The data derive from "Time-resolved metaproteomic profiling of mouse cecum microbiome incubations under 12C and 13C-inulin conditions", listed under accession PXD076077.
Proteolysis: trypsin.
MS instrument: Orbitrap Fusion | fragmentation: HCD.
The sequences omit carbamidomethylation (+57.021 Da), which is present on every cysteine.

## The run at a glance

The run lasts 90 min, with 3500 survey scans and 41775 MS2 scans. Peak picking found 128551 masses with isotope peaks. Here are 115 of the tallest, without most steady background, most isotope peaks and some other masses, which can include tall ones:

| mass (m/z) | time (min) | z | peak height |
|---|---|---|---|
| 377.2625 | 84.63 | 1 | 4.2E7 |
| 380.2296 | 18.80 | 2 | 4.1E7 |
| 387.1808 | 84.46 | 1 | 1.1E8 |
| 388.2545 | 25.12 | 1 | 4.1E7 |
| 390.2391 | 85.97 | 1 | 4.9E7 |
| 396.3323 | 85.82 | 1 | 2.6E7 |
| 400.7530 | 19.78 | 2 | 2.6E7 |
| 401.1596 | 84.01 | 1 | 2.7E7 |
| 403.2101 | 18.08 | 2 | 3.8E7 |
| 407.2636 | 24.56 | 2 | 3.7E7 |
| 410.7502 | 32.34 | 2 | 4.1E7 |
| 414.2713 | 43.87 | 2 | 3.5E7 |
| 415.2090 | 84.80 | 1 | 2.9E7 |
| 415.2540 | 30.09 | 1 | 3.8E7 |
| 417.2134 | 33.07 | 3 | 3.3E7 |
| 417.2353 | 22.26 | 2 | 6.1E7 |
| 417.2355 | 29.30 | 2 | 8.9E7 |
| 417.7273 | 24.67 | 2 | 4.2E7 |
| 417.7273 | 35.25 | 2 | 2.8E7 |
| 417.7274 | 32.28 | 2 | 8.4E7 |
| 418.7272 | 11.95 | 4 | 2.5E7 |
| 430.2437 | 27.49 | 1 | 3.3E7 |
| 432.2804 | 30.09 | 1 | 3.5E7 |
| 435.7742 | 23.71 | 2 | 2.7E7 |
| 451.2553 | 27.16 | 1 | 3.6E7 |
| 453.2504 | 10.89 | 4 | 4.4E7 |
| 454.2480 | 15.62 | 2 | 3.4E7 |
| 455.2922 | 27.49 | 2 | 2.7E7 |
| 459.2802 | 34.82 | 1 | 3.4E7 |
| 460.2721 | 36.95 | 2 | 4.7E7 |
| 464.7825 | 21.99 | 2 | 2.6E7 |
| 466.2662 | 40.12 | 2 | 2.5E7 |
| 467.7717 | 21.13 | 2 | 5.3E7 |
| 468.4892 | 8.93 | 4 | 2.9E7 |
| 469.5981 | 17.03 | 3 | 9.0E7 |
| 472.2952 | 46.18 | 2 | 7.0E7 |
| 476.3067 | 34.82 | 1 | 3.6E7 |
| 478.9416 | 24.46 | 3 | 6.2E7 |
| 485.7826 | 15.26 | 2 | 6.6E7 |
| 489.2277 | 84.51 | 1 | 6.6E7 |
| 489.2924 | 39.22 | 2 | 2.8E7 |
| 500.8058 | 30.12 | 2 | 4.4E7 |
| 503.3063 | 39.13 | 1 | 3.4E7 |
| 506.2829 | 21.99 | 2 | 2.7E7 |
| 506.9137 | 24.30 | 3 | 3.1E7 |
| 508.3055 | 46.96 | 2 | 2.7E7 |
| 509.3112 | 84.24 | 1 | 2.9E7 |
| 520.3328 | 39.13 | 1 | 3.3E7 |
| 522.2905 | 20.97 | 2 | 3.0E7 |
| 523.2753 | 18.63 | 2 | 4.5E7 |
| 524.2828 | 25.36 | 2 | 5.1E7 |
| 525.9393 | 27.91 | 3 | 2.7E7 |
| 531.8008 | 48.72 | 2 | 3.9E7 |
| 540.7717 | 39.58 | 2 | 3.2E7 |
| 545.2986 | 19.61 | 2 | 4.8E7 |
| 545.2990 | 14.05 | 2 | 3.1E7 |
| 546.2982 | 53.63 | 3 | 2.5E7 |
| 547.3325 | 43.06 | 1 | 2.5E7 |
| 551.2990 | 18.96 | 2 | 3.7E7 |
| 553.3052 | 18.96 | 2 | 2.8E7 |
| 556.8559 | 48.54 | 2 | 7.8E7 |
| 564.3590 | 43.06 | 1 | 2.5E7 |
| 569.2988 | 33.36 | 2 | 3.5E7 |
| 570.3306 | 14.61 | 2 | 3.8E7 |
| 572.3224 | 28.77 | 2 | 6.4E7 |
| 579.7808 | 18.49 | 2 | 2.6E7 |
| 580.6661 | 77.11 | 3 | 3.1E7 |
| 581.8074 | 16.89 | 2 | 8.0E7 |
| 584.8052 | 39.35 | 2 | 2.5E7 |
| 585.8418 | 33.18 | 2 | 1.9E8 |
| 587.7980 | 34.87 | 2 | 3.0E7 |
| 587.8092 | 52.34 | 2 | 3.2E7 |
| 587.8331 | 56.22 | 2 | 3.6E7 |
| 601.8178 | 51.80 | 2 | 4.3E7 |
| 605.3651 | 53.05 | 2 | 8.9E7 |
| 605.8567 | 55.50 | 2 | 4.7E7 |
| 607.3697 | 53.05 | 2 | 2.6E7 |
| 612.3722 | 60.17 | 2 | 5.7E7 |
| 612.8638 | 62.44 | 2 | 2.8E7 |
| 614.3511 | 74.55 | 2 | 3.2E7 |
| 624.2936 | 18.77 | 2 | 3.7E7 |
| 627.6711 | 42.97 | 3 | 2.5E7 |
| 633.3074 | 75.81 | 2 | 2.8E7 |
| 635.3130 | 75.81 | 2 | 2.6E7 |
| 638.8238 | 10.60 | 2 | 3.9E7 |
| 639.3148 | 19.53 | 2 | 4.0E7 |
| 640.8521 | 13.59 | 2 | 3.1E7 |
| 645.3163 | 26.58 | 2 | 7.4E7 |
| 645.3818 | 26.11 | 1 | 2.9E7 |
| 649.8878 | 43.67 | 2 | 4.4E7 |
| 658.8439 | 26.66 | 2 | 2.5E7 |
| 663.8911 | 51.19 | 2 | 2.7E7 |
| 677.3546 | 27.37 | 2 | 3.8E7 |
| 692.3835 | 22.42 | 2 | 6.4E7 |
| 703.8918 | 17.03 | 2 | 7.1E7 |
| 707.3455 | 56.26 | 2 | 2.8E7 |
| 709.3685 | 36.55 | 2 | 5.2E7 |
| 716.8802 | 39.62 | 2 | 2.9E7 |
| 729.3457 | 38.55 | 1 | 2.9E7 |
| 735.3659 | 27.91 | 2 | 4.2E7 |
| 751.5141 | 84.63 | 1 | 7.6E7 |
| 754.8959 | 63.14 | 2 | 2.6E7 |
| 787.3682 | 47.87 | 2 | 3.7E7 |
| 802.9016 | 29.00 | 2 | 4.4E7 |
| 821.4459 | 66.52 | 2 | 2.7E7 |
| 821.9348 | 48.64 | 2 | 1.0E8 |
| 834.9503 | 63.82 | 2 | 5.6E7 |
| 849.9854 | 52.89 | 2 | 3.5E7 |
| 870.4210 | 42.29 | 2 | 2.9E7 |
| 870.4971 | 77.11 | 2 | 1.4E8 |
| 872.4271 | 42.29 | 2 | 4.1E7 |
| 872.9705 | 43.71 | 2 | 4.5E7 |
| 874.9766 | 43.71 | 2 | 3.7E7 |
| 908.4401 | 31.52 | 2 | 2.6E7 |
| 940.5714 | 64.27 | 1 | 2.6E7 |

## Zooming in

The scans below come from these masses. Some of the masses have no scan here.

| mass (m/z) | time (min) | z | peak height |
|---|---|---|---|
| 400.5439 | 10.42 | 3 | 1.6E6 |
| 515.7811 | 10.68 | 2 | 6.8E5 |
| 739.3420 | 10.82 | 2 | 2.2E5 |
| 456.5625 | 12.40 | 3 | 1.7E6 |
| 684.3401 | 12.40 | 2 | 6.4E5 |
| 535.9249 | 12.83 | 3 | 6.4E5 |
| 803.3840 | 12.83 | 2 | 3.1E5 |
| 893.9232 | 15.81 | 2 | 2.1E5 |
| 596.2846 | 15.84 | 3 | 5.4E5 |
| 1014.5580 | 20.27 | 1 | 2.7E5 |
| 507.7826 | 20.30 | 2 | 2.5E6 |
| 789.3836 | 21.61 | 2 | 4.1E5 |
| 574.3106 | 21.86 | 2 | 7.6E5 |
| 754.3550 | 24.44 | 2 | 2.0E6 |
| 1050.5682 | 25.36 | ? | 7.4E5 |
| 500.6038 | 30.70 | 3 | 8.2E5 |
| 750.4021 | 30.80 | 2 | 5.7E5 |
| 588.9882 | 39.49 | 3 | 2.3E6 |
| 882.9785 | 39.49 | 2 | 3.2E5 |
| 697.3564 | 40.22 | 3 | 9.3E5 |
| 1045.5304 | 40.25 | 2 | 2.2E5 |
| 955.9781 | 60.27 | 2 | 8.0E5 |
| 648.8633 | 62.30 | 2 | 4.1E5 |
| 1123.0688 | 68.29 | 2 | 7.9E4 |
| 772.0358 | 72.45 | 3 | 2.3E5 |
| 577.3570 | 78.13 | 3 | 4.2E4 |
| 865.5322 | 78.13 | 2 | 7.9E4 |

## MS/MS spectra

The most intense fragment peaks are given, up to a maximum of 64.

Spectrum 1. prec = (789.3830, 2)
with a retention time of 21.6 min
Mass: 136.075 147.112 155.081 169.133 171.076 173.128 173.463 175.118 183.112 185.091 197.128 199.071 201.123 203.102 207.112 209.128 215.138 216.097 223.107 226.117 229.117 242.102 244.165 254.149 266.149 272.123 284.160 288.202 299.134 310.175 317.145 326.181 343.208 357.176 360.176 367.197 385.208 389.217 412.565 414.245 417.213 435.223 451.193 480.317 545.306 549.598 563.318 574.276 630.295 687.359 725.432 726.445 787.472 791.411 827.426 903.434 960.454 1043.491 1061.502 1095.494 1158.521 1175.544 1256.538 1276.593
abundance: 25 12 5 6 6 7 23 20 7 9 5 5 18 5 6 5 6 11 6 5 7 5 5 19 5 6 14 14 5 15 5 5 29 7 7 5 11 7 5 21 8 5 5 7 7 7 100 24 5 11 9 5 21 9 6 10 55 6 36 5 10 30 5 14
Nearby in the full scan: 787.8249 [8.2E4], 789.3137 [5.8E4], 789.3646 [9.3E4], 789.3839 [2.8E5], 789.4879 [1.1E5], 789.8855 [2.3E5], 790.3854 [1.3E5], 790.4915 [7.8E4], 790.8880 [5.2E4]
Possible peptides:
* LSTTNTGDTLCAPAR (prob. 99%)
Labelled peaks: 960.454 [y(9)]; 1061.502 [y(10)]; 1175.544 [y(11)]; 343.208 [y(3)]; 574.276 [y(5)]; 414.245 [y(4)]; 175.118 [y(1)]; 201.123 [b(2)]; 284.160 [b(3)-H2O]; 1276.593 [y(12)]; 216.097 [int TN]; 385.208 [b(4)-H2O]; 687.359 [y(6)]; 903.434 [y(8)]; 1158.521 [y(11)-NH3]; 185.091 [int TT-H2O]; 183.112 [b(2)-H2O]; 173.128 [a(2)]; 1043.491 [y(10)-H2O]; 215.138 [int TL]; 326.181 [y(3)-NH3]; 197.128 [int TL-H2O]; 299.134 [int TTN-H2O]; 317.145 [int TTN]; 203.102 [int TT]

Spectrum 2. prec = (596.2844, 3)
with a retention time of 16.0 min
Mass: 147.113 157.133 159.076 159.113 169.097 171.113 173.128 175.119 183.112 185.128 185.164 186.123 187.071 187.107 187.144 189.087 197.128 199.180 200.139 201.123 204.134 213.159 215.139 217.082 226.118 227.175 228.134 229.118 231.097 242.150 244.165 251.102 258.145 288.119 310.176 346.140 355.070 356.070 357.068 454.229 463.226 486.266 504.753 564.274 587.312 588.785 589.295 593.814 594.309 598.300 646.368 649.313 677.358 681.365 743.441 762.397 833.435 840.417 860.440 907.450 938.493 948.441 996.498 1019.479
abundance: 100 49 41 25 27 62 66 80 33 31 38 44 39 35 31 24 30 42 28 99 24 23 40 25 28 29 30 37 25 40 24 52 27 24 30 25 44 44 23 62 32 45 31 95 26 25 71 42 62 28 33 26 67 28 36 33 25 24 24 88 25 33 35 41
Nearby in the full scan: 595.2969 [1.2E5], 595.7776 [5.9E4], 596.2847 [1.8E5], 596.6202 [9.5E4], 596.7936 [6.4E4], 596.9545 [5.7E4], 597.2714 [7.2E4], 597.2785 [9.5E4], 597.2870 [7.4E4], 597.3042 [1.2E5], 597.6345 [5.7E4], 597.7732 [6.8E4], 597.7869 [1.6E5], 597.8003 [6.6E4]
Possible peptides:
* GKTEIGSNCYITNSSR (prob. 90%)
Labelled peaks: 564.274 [y(5)]; 175.119 [y(1)]; 677.358 [y(6)]; 186.123 [b(2)]; 463.226 [y(4)]; 169.097 [b(2)-NH3]; 840.417 [y(7)]

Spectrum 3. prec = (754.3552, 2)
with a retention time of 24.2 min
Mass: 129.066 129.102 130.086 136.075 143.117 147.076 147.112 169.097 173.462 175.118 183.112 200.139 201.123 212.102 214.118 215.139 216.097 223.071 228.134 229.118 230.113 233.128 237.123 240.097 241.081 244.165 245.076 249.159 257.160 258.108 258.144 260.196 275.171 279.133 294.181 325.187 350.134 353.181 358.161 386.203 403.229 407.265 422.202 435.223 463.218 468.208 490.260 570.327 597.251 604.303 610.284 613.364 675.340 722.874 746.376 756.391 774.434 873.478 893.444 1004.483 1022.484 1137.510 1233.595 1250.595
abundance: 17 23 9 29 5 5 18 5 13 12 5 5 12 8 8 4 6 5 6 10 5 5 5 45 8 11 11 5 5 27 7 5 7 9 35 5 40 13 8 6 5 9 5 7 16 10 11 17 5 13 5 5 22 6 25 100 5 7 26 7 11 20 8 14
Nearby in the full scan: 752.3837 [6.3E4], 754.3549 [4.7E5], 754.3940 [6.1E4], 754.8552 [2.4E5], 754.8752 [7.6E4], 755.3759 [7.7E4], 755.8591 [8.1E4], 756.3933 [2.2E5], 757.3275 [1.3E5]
Possible peptides:
* EQLDEFAANSQQK (prob. 99%)
Labelled peaks: 240.097 [b(2)-H2O]; 258.108 [b(2)]; 893.444 [y(8)]; 746.376 [y(7)]; 129.102 [y(1)-H2O]; 675.340 [y(6)]; 1137.510 [y(10)]; 147.112 [y(1)]; 1250.595 [y(11)]; 353.181 [b(3)-H2O]; 604.303 [y(5)]; 1022.484 [y(9)]; 490.260 [y(4)]; 468.208 [b(4)-H2O]; 130.086 [y(1)-NH3]; 358.161 [int LDE]; 241.081 [b(2)-NH3]; 275.171 [y(2)]; 258.144 [y(2)-NH3]; 1004.483 [y(9)-H2O]; 386.203 [y(3)-NH3]; 257.160 [y(2)-H2O]; 597.251 [b(5)-H2O]; 230.113 [a(2)]; 403.229 [y(3)]

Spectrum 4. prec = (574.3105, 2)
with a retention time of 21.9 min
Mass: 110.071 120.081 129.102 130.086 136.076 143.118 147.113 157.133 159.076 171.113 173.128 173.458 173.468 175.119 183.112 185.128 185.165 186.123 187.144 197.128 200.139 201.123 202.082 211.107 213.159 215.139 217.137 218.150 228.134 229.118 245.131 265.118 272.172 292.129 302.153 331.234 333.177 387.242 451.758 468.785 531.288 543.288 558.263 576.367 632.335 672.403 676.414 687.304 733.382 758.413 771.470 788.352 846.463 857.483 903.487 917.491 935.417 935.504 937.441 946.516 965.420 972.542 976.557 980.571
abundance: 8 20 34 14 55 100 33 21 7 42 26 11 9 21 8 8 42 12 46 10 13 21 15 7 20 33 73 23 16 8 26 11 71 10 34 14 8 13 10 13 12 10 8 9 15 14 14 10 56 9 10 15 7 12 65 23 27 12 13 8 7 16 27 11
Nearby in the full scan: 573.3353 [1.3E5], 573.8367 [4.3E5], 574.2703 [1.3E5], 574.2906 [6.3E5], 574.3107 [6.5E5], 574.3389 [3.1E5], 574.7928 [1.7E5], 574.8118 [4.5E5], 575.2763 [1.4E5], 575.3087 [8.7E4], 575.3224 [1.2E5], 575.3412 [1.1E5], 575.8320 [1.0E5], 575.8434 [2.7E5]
Possible peptides:
* MLGITTNAQAK (prob. 99%)
Labelled peaks: 217.137 [a(2)]; 903.487 [y(9)]; 733.382 [y(7)]; 129.102 [y(1)-H2O]; 302.153 [b(3)]; 147.113 [y(1)]; 245.131 [b(2)]; 218.150 [y(2)]; 201.123 [y(2)-NH3]; 632.335 [y(6)]; 130.086 [y(1)-NH3]; 200.139 [y(2)-H2O]; 531.288 [y(5)]; 846.463 [y(8)]

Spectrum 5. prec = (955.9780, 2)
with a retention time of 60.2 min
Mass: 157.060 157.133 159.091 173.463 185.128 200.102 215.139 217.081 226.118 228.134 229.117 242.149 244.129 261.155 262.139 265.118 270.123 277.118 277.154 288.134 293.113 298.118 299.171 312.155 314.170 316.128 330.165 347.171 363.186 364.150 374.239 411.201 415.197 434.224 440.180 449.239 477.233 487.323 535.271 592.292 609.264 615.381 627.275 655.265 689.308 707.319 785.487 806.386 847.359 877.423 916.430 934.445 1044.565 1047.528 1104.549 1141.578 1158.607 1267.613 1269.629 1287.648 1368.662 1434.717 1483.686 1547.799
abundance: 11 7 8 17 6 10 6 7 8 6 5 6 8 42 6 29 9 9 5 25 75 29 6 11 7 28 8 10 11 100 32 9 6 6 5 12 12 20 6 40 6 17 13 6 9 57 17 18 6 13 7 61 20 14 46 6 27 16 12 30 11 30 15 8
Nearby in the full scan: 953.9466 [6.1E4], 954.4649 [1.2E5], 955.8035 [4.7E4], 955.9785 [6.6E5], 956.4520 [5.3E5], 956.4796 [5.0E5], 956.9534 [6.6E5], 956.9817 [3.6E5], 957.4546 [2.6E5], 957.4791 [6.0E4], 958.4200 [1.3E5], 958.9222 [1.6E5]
Possible peptides:
* YEALFENSGDGIQIINK (prob. 99%)
Labelled peaks: 364.150 [b(3)]; 293.113 [b(2)]; 261.155 [y(2)]; 374.239 [y(3)]; 1434.717 [y(13)]; 1287.648 [y(12)]; 265.118 [a(2)]; 1158.607 [y(11)]; 1044.565 [y(10)]; 487.323 [y(4)]; 615.381 [y(5)]; 785.487 [y(7)]; 477.233 [b(4)]; 1269.629 [y(12)-H2O]; 449.239 [a(4)]; 277.118 [int FE]; 1547.799 [y(14)]; 244.129 [y(2)-NH3]; 314.170 [int EAL]; 157.133 [int AL-CO]; 242.149 [int IQ]; 228.134 [int IN]; 299.171 [int GIQ]; 185.128 [int AL]; 1141.578 [y(11)-NH3]

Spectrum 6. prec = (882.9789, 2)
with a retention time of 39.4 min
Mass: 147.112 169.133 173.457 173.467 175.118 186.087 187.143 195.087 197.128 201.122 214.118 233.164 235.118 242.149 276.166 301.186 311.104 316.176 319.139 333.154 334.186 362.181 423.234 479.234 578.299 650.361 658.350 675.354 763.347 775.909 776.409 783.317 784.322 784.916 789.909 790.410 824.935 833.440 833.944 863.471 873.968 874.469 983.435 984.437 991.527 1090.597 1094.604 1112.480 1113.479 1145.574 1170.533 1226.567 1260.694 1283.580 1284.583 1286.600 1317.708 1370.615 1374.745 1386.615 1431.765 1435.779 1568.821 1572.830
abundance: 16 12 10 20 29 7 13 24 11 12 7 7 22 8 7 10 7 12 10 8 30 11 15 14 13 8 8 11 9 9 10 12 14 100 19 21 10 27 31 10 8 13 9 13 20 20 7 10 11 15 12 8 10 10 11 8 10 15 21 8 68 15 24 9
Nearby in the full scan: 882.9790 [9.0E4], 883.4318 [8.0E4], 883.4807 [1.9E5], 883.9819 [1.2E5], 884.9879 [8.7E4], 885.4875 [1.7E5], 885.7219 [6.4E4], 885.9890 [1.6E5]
Possible peptides:
* VPHGGGGIVQNVQVFTR (prob. 99%)
Labelled peaks: 784.916 [y(15)++]; 1431.765 [y(14)]; 833.944 [y(16)++ isotope]; 334.186 [b(3)]; 175.118 [y(1)]; 833.440 [y(16)++]; 1568.821 [y(15)]; 195.087 [int HG]; 235.118 [int PH]; 1374.745 [y(13)]; 1090.597 [y(9)]; 991.527 [y(8)]; 423.234 [y(3)]; 874.469 [prec-NH3++]; 169.133 [a(2)]; 316.176 [b(3)-H2O]; 675.354 [b(8)]; 197.128 [b(2)]; 1260.694 [y(11)]; 863.471 [y(7)]; 824.935 [y(16)-NH3++]; 776.409 [y(15)-NH3++]; 1572.830 [b(16)-H2O]; 775.909 [y(15)-H2O++]; 873.968 [prec-H2O++]; 650.361 [y(5)]; 276.166 [y(2)]; 214.118 [int NV]

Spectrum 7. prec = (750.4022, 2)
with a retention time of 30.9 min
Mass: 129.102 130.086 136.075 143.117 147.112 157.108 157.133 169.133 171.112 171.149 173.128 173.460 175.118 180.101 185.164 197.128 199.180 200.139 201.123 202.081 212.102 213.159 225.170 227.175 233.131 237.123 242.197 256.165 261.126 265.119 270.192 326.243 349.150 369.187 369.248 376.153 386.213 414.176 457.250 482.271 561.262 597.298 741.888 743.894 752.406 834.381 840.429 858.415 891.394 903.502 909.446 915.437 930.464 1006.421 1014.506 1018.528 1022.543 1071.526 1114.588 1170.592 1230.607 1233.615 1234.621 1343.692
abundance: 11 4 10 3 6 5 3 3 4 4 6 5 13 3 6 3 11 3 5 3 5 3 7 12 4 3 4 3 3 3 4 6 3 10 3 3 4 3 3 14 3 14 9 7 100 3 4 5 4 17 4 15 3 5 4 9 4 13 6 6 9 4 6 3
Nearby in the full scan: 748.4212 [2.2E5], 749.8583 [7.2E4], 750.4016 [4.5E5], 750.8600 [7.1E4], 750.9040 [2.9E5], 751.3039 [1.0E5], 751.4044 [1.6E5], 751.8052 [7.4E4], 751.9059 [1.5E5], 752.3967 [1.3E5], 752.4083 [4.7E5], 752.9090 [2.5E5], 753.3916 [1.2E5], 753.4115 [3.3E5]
Possible peptides:
* RIPDDAYVIAPNR (prob. 99%)
Labelled peaks: 903.502 [y(8)]; 597.298 [b(5)]; 482.271 [b(4)]; 175.118 [y(1)]; 369.187 [y(3)-NH3]; 136.075 [imm Y]; 1018.528 [y(9)]; 1230.607 [y(11)]; 741.888 [prec-NH3++]; 1114.588 [b(10)]; 157.108 [y(1)-H2O]; 270.192 [b(2)]; 242.197 [a(2)]; 386.213 [y(3)]; 1343.692 [y(12)]; 930.464 [b(8)]; 457.250 [y(4)]

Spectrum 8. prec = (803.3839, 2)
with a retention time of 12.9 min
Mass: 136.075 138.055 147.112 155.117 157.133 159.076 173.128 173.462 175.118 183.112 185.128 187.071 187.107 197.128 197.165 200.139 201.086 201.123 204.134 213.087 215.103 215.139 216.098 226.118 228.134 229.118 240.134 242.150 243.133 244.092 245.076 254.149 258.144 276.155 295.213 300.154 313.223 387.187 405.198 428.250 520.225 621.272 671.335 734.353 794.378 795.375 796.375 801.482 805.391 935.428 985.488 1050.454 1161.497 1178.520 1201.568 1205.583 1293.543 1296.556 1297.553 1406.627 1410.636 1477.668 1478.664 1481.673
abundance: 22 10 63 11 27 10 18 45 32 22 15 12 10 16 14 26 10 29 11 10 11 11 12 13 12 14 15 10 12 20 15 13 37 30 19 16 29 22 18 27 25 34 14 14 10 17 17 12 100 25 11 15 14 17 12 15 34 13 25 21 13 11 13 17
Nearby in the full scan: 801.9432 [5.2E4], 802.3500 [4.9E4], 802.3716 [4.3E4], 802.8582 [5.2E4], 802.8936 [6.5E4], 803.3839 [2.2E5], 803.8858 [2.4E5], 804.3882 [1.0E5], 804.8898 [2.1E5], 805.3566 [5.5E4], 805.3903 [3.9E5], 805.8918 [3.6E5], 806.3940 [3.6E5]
Possible peptides:
* KAIDQDSNLTDEEK (prob. 99%)
Labelled peaks: 147.112 [y(1)]; 258.144 [y(2)-H2O]; 621.272 [y(5)]; 1293.543 [y(11)]; 276.155 [y(2)]; 313.223 [b(3)]; 201.123 [int ID-CO]; 157.133 [int AI-CO]; 428.250 [b(4)]; 200.139 [b(2)]; 520.225 [y(4)]; 935.428 [y(8)]; 387.187 [y(3)-H2O]; 183.112 [b(2)-NH3]; 1406.627 [y(12)]; 244.092 [int DQ]; 295.213 [b(3)-H2O]; 405.198 [y(3)]; 1178.520 [y(10)]; 300.154 [int AID]; 197.128 [int LT-H2O]; 1050.454 [y(9)]; 245.076 [int DE]; 185.128 [int AI]; 671.335 [b(6)]; 1161.497 [y(10)-NH3]; 229.118 [int ID]; 734.353 [y(6)]; 1478.664 [y(13) isotope]; 216.098 [int DQ-CO]; 228.134 [int NL]; 1201.568 [b(11)]; 1477.668 [y(13)]; 215.139 [int LT]; 985.488 [b(9)]; 794.378 [prec-H2O++]

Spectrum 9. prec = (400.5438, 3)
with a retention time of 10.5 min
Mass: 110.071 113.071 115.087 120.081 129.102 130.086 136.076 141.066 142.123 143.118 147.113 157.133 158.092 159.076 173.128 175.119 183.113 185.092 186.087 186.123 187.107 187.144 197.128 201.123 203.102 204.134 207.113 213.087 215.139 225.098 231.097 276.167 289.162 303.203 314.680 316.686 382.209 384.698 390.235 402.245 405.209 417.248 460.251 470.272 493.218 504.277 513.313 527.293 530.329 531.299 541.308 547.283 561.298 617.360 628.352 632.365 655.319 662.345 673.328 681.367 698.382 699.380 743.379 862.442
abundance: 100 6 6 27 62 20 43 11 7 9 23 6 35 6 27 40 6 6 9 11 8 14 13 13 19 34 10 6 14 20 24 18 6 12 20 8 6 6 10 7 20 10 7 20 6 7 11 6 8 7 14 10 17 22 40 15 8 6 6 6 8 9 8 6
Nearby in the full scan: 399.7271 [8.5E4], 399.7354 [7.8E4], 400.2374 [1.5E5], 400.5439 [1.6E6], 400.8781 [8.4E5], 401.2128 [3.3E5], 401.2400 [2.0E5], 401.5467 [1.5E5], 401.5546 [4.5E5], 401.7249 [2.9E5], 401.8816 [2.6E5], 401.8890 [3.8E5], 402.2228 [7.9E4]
Possible peptides:
* HSITSFHSVGK (prob. 99%)
Labelled peaks: 110.071 [imm H]; 129.102 [y(1)-H2O]; 204.134 [y(2)]; 120.081 [imm F]; 147.113 [y(1)]; 225.098 [b(2)]; 130.086 [y(1)-NH3]; 303.203 [y(3)]; 186.123 [y(2)-H2O]; 390.235 [y(4)]; 187.107 [y(2)-NH3]; 743.379 [y(7)-H2O]; 655.319 [b(6)-H2O]; 527.293 [y(5)]; 673.328 [b(6)]; 862.442 [y(8)]

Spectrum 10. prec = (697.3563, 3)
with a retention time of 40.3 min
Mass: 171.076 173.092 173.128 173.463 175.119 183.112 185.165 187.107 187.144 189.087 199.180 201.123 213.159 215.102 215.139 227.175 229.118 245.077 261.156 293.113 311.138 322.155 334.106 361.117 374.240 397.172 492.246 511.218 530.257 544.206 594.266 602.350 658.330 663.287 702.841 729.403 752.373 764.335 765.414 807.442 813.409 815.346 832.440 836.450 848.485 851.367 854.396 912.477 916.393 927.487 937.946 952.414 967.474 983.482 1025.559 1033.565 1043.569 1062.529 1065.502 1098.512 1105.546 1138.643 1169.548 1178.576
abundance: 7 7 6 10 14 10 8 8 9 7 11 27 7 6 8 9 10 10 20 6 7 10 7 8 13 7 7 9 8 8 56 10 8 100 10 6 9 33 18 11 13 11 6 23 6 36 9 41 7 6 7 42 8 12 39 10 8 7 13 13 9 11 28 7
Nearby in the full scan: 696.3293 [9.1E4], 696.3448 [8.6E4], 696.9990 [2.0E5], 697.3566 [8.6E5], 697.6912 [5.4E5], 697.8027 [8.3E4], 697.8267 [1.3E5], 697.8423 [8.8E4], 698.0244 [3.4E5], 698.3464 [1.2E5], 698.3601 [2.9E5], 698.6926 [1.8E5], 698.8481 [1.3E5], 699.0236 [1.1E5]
Possible peptides:
* LEAIHKEVADM[Oxidation]AYDIINK selected as M+1 (prob. 90%)
Labelled peaks: 1169.548 [y(10)]; 836.450 [y(7)]; 261.156 [y(2)]; 765.414 [y(6)]; 374.240 [y(3)]; 1098.512 [y(9)]; 983.482 [y(8)]; 602.350 [y(5)]; 1105.546 [y(10)-CH4SO]; 215.139 [a(2)]; 492.246 [y(8)++]

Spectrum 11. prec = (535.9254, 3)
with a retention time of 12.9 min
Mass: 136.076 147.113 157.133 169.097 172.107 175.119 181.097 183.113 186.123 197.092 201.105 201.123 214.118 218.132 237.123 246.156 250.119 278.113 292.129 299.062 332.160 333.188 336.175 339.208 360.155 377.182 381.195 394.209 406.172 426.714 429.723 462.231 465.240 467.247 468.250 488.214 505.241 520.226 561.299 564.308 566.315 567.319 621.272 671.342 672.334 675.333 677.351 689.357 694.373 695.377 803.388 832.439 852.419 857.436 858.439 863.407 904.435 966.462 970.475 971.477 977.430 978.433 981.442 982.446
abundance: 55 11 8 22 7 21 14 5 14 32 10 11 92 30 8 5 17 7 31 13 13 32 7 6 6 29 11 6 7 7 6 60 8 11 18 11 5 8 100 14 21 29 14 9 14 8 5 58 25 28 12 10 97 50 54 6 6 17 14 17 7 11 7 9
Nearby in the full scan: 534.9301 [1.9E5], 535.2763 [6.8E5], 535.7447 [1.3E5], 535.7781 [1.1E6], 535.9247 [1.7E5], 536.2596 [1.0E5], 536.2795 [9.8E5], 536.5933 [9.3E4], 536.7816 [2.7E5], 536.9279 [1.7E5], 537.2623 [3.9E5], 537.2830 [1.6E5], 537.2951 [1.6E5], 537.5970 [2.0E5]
The same neutral mass as scan 8, at another charge and at about the same time. Recurring here: scan 8's b(6), y(1), y(4) and y(5).
Possible peptides:
* KAIDQDSNLTDEEK (prob. 90%)
Labelled peaks: 621.272 [y(5)]; 803.388 [prec++]; 147.113 [y(1)]; 671.342 [b(6)]; 520.226 [y(4)]; 336.175 [b(6)++]; 183.113 [b(2)-NH3]

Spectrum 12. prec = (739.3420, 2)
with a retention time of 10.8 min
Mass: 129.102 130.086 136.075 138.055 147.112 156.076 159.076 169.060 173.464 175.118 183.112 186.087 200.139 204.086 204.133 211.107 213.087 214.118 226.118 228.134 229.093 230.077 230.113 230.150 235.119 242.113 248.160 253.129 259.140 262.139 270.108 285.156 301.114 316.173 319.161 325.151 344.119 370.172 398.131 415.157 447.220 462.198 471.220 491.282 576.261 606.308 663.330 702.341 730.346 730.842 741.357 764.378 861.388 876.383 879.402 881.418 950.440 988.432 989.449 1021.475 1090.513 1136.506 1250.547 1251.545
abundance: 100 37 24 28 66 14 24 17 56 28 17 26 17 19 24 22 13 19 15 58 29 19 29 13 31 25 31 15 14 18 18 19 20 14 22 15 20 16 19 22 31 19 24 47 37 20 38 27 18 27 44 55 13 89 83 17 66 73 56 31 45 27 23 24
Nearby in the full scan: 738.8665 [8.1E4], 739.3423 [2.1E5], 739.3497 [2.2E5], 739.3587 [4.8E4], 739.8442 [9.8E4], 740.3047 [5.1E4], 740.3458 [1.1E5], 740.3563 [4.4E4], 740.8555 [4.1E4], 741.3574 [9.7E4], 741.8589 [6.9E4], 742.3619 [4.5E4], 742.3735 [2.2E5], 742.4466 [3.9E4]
Possible peptides:
* TGTQTIHYEGAGDK (prob. 90%)
Labelled peaks: 129.102 [y(1)-H2O]; 876.383 [y(8)]; 147.112 [y(1)]; 1090.513 [y(10)]; 130.086 [y(1)-NH3]; 576.261 [y(6)]; 447.220 [y(5)]; 730.842 [prec-NH3++]; 186.087 [int GAG]; 242.113 [b(3)-H2O]; 471.220 [b(5)-H2O]; 159.076 [b(2)]; 136.075 [imm Y]; 319.161 [y(3)]; 301.114 [int GAGD]; 730.346 [prec-H2O++]; 262.139 [y(2)]

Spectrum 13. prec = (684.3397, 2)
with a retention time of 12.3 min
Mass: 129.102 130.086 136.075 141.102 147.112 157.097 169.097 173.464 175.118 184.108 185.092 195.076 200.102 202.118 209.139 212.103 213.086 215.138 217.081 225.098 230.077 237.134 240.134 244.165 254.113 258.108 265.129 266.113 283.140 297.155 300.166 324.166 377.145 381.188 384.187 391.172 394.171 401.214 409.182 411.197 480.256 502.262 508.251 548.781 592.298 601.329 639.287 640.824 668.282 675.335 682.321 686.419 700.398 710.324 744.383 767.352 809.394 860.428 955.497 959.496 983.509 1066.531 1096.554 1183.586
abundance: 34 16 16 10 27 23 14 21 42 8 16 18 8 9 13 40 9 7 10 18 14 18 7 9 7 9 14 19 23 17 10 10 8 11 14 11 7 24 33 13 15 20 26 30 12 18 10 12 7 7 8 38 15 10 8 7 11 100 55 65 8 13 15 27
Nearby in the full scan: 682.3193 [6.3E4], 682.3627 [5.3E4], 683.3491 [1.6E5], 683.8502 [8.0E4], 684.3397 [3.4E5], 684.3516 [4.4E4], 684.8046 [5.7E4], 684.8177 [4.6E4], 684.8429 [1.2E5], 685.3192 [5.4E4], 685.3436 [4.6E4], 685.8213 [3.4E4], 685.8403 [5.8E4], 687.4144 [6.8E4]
Possible peptides:
* SPSHVCVVTPER (prob. 99%)
Labelled peaks: 860.428 [y(7)]; 959.496 [y(8)]; 175.118 [y(1)]; 409.182 [b(4)]; 548.781 [y(9)++]; 1183.586 [y(10)]; 508.251 [b(5)]; 401.214 [y(3)]; 157.097 [a(2)]; 502.262 [y(4)]; 237.134 [int HV]; 225.098 [int SH]; 601.329 [y(5)]; 185.092 [b(2)]; 700.398 [y(6)]; 1096.554 [y(9)]; 480.256 [y(8)++]; 384.187 [y(3)-NH3]; 209.139 [int HV-CO]; 592.298 [y(10)++]; 640.824 [y(11)++]; 391.172 [b(4)-H2O]; 381.188 [a(4)]; 324.166 [int SHV]; 668.282 [b(6)]; 767.352 [b(7)]; 254.113 [b(3)-H2O]; 675.335 [prec-H2O++]

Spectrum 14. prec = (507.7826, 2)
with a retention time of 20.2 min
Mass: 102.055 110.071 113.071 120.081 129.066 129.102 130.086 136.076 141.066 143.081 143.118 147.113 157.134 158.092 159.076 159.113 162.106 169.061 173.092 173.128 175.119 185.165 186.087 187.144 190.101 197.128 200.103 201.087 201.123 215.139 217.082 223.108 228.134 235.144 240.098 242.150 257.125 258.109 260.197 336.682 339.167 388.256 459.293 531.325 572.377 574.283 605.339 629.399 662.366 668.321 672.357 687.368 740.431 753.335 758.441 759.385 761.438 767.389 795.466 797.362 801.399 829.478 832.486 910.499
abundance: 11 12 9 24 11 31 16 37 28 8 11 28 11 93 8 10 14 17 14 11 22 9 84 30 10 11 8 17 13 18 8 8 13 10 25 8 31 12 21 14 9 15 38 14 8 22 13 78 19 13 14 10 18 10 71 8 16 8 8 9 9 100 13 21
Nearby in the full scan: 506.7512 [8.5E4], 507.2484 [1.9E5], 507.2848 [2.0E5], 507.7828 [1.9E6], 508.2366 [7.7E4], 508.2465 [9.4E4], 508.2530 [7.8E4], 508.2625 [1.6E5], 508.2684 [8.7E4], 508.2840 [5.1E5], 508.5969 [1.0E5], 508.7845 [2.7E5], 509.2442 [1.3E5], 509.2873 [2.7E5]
Possible peptides:
* NAAEGIAQLK (prob. 99%)
Labelled peaks: 829.478 [y(8)]; 158.092 [a(2)]; 186.087 [b(2)]; 629.399 [y(6)]; 758.441 [y(7)]; 459.293 [y(4)]; 257.125 [b(3)]; 129.102 [y(1)-H2O]; 147.113 [y(1)]; 240.098 [b(3)-NH3]; 260.197 [y(2)]; 740.431 [y(7)-H2O]; 169.061 [b(2)-NH3]; 201.087 [int AE]; 130.086 [y(1)-NH3]; 388.256 [y(3)]; 173.092 [int AE-CO]; 258.109 [int AEG]; 102.055 [imm E]; 200.103 [int AQ]; 572.377 [y(5)]; 242.150 [int QL]; 143.081 [int AA]

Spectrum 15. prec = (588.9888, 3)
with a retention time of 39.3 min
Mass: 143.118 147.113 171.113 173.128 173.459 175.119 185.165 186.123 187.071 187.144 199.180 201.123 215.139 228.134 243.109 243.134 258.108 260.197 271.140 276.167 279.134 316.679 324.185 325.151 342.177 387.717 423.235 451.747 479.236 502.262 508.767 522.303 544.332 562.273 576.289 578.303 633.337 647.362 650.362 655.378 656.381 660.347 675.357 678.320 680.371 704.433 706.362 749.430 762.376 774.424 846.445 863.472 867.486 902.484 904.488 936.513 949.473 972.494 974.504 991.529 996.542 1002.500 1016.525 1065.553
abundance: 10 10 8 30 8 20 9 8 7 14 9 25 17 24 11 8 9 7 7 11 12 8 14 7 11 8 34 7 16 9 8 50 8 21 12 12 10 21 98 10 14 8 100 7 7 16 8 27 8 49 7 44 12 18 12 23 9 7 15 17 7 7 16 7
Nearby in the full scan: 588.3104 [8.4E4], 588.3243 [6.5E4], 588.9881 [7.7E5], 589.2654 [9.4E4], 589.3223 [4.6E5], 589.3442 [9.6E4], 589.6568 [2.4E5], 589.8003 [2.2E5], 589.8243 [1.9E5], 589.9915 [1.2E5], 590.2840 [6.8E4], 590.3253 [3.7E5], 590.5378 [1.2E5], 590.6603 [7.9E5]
The same neutral mass as scan 6, at another charge and at about the same time. The peaks in common include scan 6's b(8), y(1), y(2), y(3), y(5), y(7) and y(8).
Possible peptides:
* VPHGGGGIVQNVQVFTR (prob. 99%)
Labelled peaks: 675.357 [b(8)]; 650.362 [y(5)]; 522.303 [y(4)]; 774.424 [b(9)]; 863.472 [y(7)]; 423.235 [y(3)]; 749.430 [y(6)]; 228.134 [int VQ]; 562.273 [b(7)]; 647.362 [a(8)]; 175.119 [y(1)]; 902.484 [b(10)]; 991.529 [y(8)]; 1016.525 [b(11)]; 974.504 [y(8)-NH3]; 342.177 [int VQN]; 276.167 [y(2)]; 243.109 [int QN]; 143.118 [int GI-CO]; 633.337 [y(5)-NH3]; 387.717 [b(9)++]; 171.113 [int GI]; 316.679 [y(5)-H2O++]; 508.767 [b(11)++]; 846.445 [y(7)-NH3]; 451.747 [b(10)++]

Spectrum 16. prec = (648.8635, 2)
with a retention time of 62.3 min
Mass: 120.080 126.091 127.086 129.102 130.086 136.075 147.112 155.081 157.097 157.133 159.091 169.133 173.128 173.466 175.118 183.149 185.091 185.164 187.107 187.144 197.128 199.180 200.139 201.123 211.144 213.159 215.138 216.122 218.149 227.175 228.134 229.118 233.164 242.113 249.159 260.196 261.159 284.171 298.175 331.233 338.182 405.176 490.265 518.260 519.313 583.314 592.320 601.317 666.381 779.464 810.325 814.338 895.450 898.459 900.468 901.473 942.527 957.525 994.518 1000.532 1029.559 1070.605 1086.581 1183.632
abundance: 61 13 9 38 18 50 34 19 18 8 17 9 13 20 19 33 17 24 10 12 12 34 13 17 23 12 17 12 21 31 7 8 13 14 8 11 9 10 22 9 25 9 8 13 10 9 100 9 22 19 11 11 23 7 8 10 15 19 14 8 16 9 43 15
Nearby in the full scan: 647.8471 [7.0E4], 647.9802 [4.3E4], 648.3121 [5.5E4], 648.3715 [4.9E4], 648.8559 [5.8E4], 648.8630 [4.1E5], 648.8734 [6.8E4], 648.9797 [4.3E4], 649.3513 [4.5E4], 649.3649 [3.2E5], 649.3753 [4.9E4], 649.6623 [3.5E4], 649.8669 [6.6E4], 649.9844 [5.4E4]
Possible peptides:
* LPGSYLFSTIAK (prob. 99%)
Labelled peaks: 592.320 [y(11)++]; 120.080 [imm F]; 136.075 [imm Y]; 1086.581 [y(10)]; 129.102 [y(1)-H2O]; 147.112 [y(1)]; 183.149 [a(2)]; 211.144 [b(2)]; 666.381 [y(6)]; 218.149 [y(2)]; 155.081 [int PG]; 779.464 [y(7)]; 130.086 [y(1)-NH3]; 201.123 [y(2)-NH3]; 215.138 [int TI]; 1029.559 [y(9)]; 1183.632 [y(11)]; 942.527 [y(8)]; 242.113 [int PGS]; 200.139 [y(2)-H2O]; 233.164 [int LF-CO]; 518.260 [b(5)]; 197.128 [int TI-H2O]; 187.144 [int TI-CO]; 519.313 [y(5)]; 583.314 [y(11)-H2O++]; 405.176 [int PGSY]; 127.086 [int PG-CO]; 331.233 [y(3)]; 261.159 [int LF]; 490.265 [a(5)]

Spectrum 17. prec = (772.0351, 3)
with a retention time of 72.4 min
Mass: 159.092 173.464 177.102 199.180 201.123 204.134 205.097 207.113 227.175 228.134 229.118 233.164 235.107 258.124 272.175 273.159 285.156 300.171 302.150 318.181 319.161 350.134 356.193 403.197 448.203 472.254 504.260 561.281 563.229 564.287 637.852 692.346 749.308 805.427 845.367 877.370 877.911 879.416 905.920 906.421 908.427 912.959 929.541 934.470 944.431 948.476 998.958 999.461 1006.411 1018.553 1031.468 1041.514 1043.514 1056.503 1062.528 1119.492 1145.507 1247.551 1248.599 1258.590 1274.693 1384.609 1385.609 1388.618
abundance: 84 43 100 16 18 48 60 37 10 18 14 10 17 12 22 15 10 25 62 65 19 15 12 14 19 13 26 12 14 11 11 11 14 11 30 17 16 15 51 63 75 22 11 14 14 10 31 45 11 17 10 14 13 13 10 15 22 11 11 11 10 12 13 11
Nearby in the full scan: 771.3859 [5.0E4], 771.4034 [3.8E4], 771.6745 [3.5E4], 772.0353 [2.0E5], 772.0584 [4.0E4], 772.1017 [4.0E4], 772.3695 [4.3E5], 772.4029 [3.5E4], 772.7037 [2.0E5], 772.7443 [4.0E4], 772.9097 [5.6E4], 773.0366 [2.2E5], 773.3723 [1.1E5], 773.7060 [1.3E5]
Possible peptides:
* GFLWGGAVAAHQLEGAWDEDGK (prob. 99%)
Labelled peaks: 177.102 [a(2)]; 159.092 [imm W]; 318.181 [b(3)]; 906.421 [y(18)++ isotope]; 205.097 [b(2)]; 905.920 [y(18)++]; 204.134 [y(2)]; 999.461 [y(19)++ isotope]; 998.958 [y(19)++]; 504.260 [b(4)]; 300.171 [b(3)-H2O]; 319.161 [y(3)]; 448.203 [y(4)]; 228.134 [int GAV]; 877.370 [y(8)]; 1119.492 [y(10)]; 749.308 [y(6)]; 563.229 [y(5)]; 1385.609 [y(12) isotope]; 1384.609 [y(12)]; 258.124 [int AW]; 561.281 [b(5)]; 1247.551 [y(11)]; 1006.411 [y(9)]; 285.156 [int GGAV]

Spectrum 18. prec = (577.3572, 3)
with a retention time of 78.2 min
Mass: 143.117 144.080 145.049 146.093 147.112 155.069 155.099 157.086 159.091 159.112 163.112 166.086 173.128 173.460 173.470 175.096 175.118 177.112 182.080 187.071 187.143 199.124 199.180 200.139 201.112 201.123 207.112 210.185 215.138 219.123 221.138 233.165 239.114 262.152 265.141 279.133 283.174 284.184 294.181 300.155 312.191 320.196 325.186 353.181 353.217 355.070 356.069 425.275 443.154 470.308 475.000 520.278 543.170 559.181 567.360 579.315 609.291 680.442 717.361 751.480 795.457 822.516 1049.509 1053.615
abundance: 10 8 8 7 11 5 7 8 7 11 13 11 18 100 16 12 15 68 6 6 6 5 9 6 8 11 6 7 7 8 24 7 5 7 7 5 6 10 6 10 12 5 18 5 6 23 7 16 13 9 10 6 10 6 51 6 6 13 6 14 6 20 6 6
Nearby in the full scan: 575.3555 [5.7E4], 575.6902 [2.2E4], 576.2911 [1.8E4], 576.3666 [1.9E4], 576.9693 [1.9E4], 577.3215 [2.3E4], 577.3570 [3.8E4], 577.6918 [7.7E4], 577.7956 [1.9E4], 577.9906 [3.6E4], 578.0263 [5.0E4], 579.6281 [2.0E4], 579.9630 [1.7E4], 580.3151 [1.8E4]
Possible peptides:
* EAGIPTIIIAALPPVVR (prob. 90%)
Labelled peaks: 567.360 [y(5)]; 822.516 [y(8)]; 175.118 [y(1)]; 751.480 [y(7)]; 680.442 [y(6)]; 284.184 [y(5)++]; 470.308 [y(4)]; 795.457 [b(8)]; 353.181 [b(4)-H2O]

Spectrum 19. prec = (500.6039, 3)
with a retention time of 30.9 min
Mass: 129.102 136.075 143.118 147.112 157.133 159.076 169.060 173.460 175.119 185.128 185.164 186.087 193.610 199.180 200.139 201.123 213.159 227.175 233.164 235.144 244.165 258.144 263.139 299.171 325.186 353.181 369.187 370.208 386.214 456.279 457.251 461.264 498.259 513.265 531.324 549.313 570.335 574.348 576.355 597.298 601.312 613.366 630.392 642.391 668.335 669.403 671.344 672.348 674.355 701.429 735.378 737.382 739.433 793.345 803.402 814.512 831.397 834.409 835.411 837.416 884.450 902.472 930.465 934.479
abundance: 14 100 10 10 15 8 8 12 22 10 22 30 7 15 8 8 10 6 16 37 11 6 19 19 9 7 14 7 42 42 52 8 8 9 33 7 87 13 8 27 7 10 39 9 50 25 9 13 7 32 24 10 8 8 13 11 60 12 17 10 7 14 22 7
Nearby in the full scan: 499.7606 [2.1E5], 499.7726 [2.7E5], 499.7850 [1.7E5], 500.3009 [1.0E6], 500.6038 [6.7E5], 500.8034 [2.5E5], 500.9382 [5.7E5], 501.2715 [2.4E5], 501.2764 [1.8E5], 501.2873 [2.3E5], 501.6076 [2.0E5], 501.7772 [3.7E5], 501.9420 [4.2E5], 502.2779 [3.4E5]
The same neutral mass as scan 7, at another charge and at about the same time. Recurring here: that scan's b(5), b(8), y(1), y(3) and y(4).
Possible peptides:
* RIPDDAYVIAPNR (prob. 99%)
Labelled peaks: 136.075 [imm Y]; 570.335 [y(5)]; 831.397 [b(7)]; 457.251 [y(4)]; 668.335 [b(6)]; 386.214 [y(3)]; 235.144 [int YV-CO]; 597.298 [b(5)]; 669.403 [y(6)]; 185.164 [int VI-CO]; 930.465 [b(8)]; 175.119 [y(1)]; 263.139 [int YV]; 157.133 [int IA-CO]; 369.187 [y(3)-NH3]; 902.472 [a(8)]; 803.402 [a(7)]; 672.348 [y(12)++]; 185.128 [int IA]; 213.159 [int VI]; 193.610 [y(3)++]

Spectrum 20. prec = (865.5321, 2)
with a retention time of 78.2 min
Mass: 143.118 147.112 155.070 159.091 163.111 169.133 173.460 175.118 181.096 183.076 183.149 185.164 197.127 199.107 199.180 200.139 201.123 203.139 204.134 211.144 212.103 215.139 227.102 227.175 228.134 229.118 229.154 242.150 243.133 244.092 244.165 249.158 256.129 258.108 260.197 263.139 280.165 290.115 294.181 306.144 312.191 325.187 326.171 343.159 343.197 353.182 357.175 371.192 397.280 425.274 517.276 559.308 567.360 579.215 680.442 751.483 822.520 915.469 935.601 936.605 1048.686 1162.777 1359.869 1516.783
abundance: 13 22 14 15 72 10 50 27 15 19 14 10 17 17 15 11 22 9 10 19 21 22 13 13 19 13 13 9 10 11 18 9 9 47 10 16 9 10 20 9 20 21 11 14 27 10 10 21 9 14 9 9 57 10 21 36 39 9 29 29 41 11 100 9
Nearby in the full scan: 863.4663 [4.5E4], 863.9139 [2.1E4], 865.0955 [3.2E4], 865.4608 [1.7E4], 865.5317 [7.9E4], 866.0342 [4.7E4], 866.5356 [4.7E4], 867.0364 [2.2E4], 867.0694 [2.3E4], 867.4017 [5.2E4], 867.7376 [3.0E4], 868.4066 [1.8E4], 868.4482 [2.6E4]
Same neutral mass as scan 18, in a different charge state and at about the same time. The peaks in common include scan 18's y(1), y(5), y(6), y(7) and y(8).
Possible peptides:
* EAGIPTIIIAALPPVVR (prob. 99%)
Labelled peaks: 1359.869 [y(13)]; 567.360 [y(5)]; 258.108 [b(3)]; 1048.686 [y(10)]; 822.520 [y(8)]; 751.483 [y(7)]; 936.605 [y(9) isotope]; 935.601 [y(9)]; 175.118 [y(1)]; 343.197 [a(4)]; 680.442 [y(6)]; 371.192 [b(4)]; 294.181 [int PPV]; 312.191 [int IPT]; 183.076 [b(2)-H2O]; 425.274 [int IPTI]; 353.182 [b(4)-H2O]; 242.150 [int AGI]

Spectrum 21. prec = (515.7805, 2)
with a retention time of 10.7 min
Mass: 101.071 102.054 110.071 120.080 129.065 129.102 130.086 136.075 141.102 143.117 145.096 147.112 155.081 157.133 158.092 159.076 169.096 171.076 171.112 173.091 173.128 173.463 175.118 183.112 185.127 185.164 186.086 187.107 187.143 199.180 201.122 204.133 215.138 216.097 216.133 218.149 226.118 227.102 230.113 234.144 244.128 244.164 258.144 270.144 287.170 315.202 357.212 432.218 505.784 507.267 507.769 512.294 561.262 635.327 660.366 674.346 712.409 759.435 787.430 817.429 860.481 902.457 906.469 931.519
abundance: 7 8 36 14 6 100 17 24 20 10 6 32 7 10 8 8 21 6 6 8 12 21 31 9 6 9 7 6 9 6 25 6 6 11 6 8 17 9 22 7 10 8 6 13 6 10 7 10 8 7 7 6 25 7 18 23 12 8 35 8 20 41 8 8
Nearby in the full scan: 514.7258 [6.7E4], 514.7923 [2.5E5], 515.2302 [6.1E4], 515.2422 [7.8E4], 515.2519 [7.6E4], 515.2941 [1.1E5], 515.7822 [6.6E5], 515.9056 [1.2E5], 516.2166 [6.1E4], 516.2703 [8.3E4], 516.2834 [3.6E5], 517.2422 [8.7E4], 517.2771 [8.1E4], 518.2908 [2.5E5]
Possible peptides:
* KDLIEQER (prob. 99%)
Labelled peaks: 902.457 [y(7)]; 787.430 [y(6)]; 175.118 [y(1)]; 561.262 [y(4)]; 674.346 [y(5)]; 226.118 [b(2)-H2O]; 244.128 [b(2)]; 432.218 [y(3)]; 227.102 [b(2)-NH3]; 158.092 [y(1)-NH3]; 102.054 [imm E]; 357.212 [b(3)]; 507.769 [prec-NH3++ isotope]; 101.071 [imm Q]; 507.267 [prec-NH3++]; 216.133 [a(2)]

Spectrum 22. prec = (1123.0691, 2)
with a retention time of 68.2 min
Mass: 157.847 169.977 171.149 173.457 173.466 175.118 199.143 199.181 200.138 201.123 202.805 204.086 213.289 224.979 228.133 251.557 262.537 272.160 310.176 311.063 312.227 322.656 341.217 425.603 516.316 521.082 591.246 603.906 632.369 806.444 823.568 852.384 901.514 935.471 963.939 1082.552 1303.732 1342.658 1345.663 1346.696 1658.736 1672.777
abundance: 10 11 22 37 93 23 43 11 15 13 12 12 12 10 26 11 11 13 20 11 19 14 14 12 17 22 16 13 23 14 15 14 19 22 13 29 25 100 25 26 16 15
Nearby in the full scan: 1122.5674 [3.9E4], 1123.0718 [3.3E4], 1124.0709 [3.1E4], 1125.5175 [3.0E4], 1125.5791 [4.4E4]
Possible peptides:
* VVIFGGGTGNPYFSTDTTAALR selected as M+1 (prob. 90%)
Labelled peaks: 1342.658 [y(12)]; 199.143 [b(2)]; 1082.552 [y(10)]; 175.118 [y(1)]; 632.369 [y(6)]; 171.149 [a(2)]; 935.471 [y(9)]; 312.227 [b(3)]; 516.316 [b(5)]

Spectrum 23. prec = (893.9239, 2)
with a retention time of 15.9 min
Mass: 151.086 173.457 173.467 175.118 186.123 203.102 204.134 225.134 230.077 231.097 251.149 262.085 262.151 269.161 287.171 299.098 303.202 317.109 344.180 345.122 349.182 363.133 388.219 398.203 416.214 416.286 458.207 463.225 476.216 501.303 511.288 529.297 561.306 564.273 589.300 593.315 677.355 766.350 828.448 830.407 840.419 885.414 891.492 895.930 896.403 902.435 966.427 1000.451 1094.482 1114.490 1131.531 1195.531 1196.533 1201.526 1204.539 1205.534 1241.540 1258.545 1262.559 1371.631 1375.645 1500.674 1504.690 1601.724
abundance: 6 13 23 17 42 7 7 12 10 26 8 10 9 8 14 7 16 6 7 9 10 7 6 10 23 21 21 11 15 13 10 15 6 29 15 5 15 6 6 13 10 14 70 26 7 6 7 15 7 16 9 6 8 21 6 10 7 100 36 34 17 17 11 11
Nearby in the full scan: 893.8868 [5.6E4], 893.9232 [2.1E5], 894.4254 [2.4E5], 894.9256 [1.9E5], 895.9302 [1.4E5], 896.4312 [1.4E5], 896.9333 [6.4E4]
The same neutral mass as scan 2, in a different charge state and at about the same time. Recurring here: scan 2's b(2), y(1), y(4), y(5), y(6) and y(7).
Possible peptides:
* GKTEIGSNCYITNSSR (prob. 99%)
Labelled peaks: 1258.545 [y(11)]; 186.123 [b(2)]; 1371.631 [y(12)]; 564.273 [y(5)]; 231.097 [int TE]; 416.214 [b(4)]; 1201.526 [y(10)]; 175.118 [y(1)]; 1500.674 [y(13)]; 1114.490 [y(9)]; 677.355 [y(6)]; 529.297 [b(5)]; 1000.451 [y(8)]; 287.171 [b(3)]; 885.414 [prec-NH3++]; 501.303 [a(5)]; 1601.724 [y(14)]; 463.225 [y(4)]; 398.203 [b(4)-H2O]; 511.288 [b(5)-H2O]; 840.419 [y(7)]; 349.182 [y(3)]; 262.151 [y(2)]; 269.161 [b(3)-H2O]; 203.102 [int TE-CO]; 344.180 [int TEI]; 388.219 [a(4)]

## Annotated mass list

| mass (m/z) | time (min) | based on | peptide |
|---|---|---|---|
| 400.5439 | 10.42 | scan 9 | HSITSFHSVGK |
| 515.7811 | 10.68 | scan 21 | KDLIEQER |
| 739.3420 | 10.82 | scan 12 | TGTQTIHYEGAGDK |
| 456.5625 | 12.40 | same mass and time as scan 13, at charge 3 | SPSHVCVVTPER |
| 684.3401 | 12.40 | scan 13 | SPSHVCVVTPER |
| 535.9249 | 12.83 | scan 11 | KAIDQDSNLTDEEK |
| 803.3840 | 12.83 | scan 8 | KAIDQDSNLTDEEK |
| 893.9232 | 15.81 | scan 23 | GKTEIGSNCYITNSSR |
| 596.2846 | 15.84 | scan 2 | GKTEIGSNCYITNSSR |
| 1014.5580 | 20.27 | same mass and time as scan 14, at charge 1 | NAAEGIAQLK |
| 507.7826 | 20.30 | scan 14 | NAAEGIAQLK |
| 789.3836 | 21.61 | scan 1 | LSTTNTGDTLCAPAR |
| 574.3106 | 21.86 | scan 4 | MLGITTNAQAK |
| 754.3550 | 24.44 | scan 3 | EQLDEFAANSQQK |
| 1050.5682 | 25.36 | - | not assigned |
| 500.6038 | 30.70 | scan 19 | RIPDDAYVIAPNR |
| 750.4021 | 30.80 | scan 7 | RIPDDAYVIAPNR |
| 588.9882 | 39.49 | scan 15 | VPHGGGGIVQNVQVFTR |
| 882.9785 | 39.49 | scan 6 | VPHGGGGIVQNVQVFTR |
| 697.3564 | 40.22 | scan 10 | LEAIHKEVADM[Oxidation]AYDIINK selected as M+1 |
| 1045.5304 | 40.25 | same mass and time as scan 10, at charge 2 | LEAIHKEVADM[Oxidation]AYDIINK selected as M+1 |
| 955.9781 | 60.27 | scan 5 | YEALFENSGDGIQIINK |
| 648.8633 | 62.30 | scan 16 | LPGSYLFSTIAK |
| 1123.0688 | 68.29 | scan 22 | VVIFGGGTGNPYFSTDTTAALR selected as M+1 |
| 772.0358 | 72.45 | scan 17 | GFLWGGAVAAHQLEGAWDEDGK |
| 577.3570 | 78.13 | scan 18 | EAGIPTIIIAALPPVVR |
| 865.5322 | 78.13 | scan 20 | EAGIPTIIIAALPPVVR |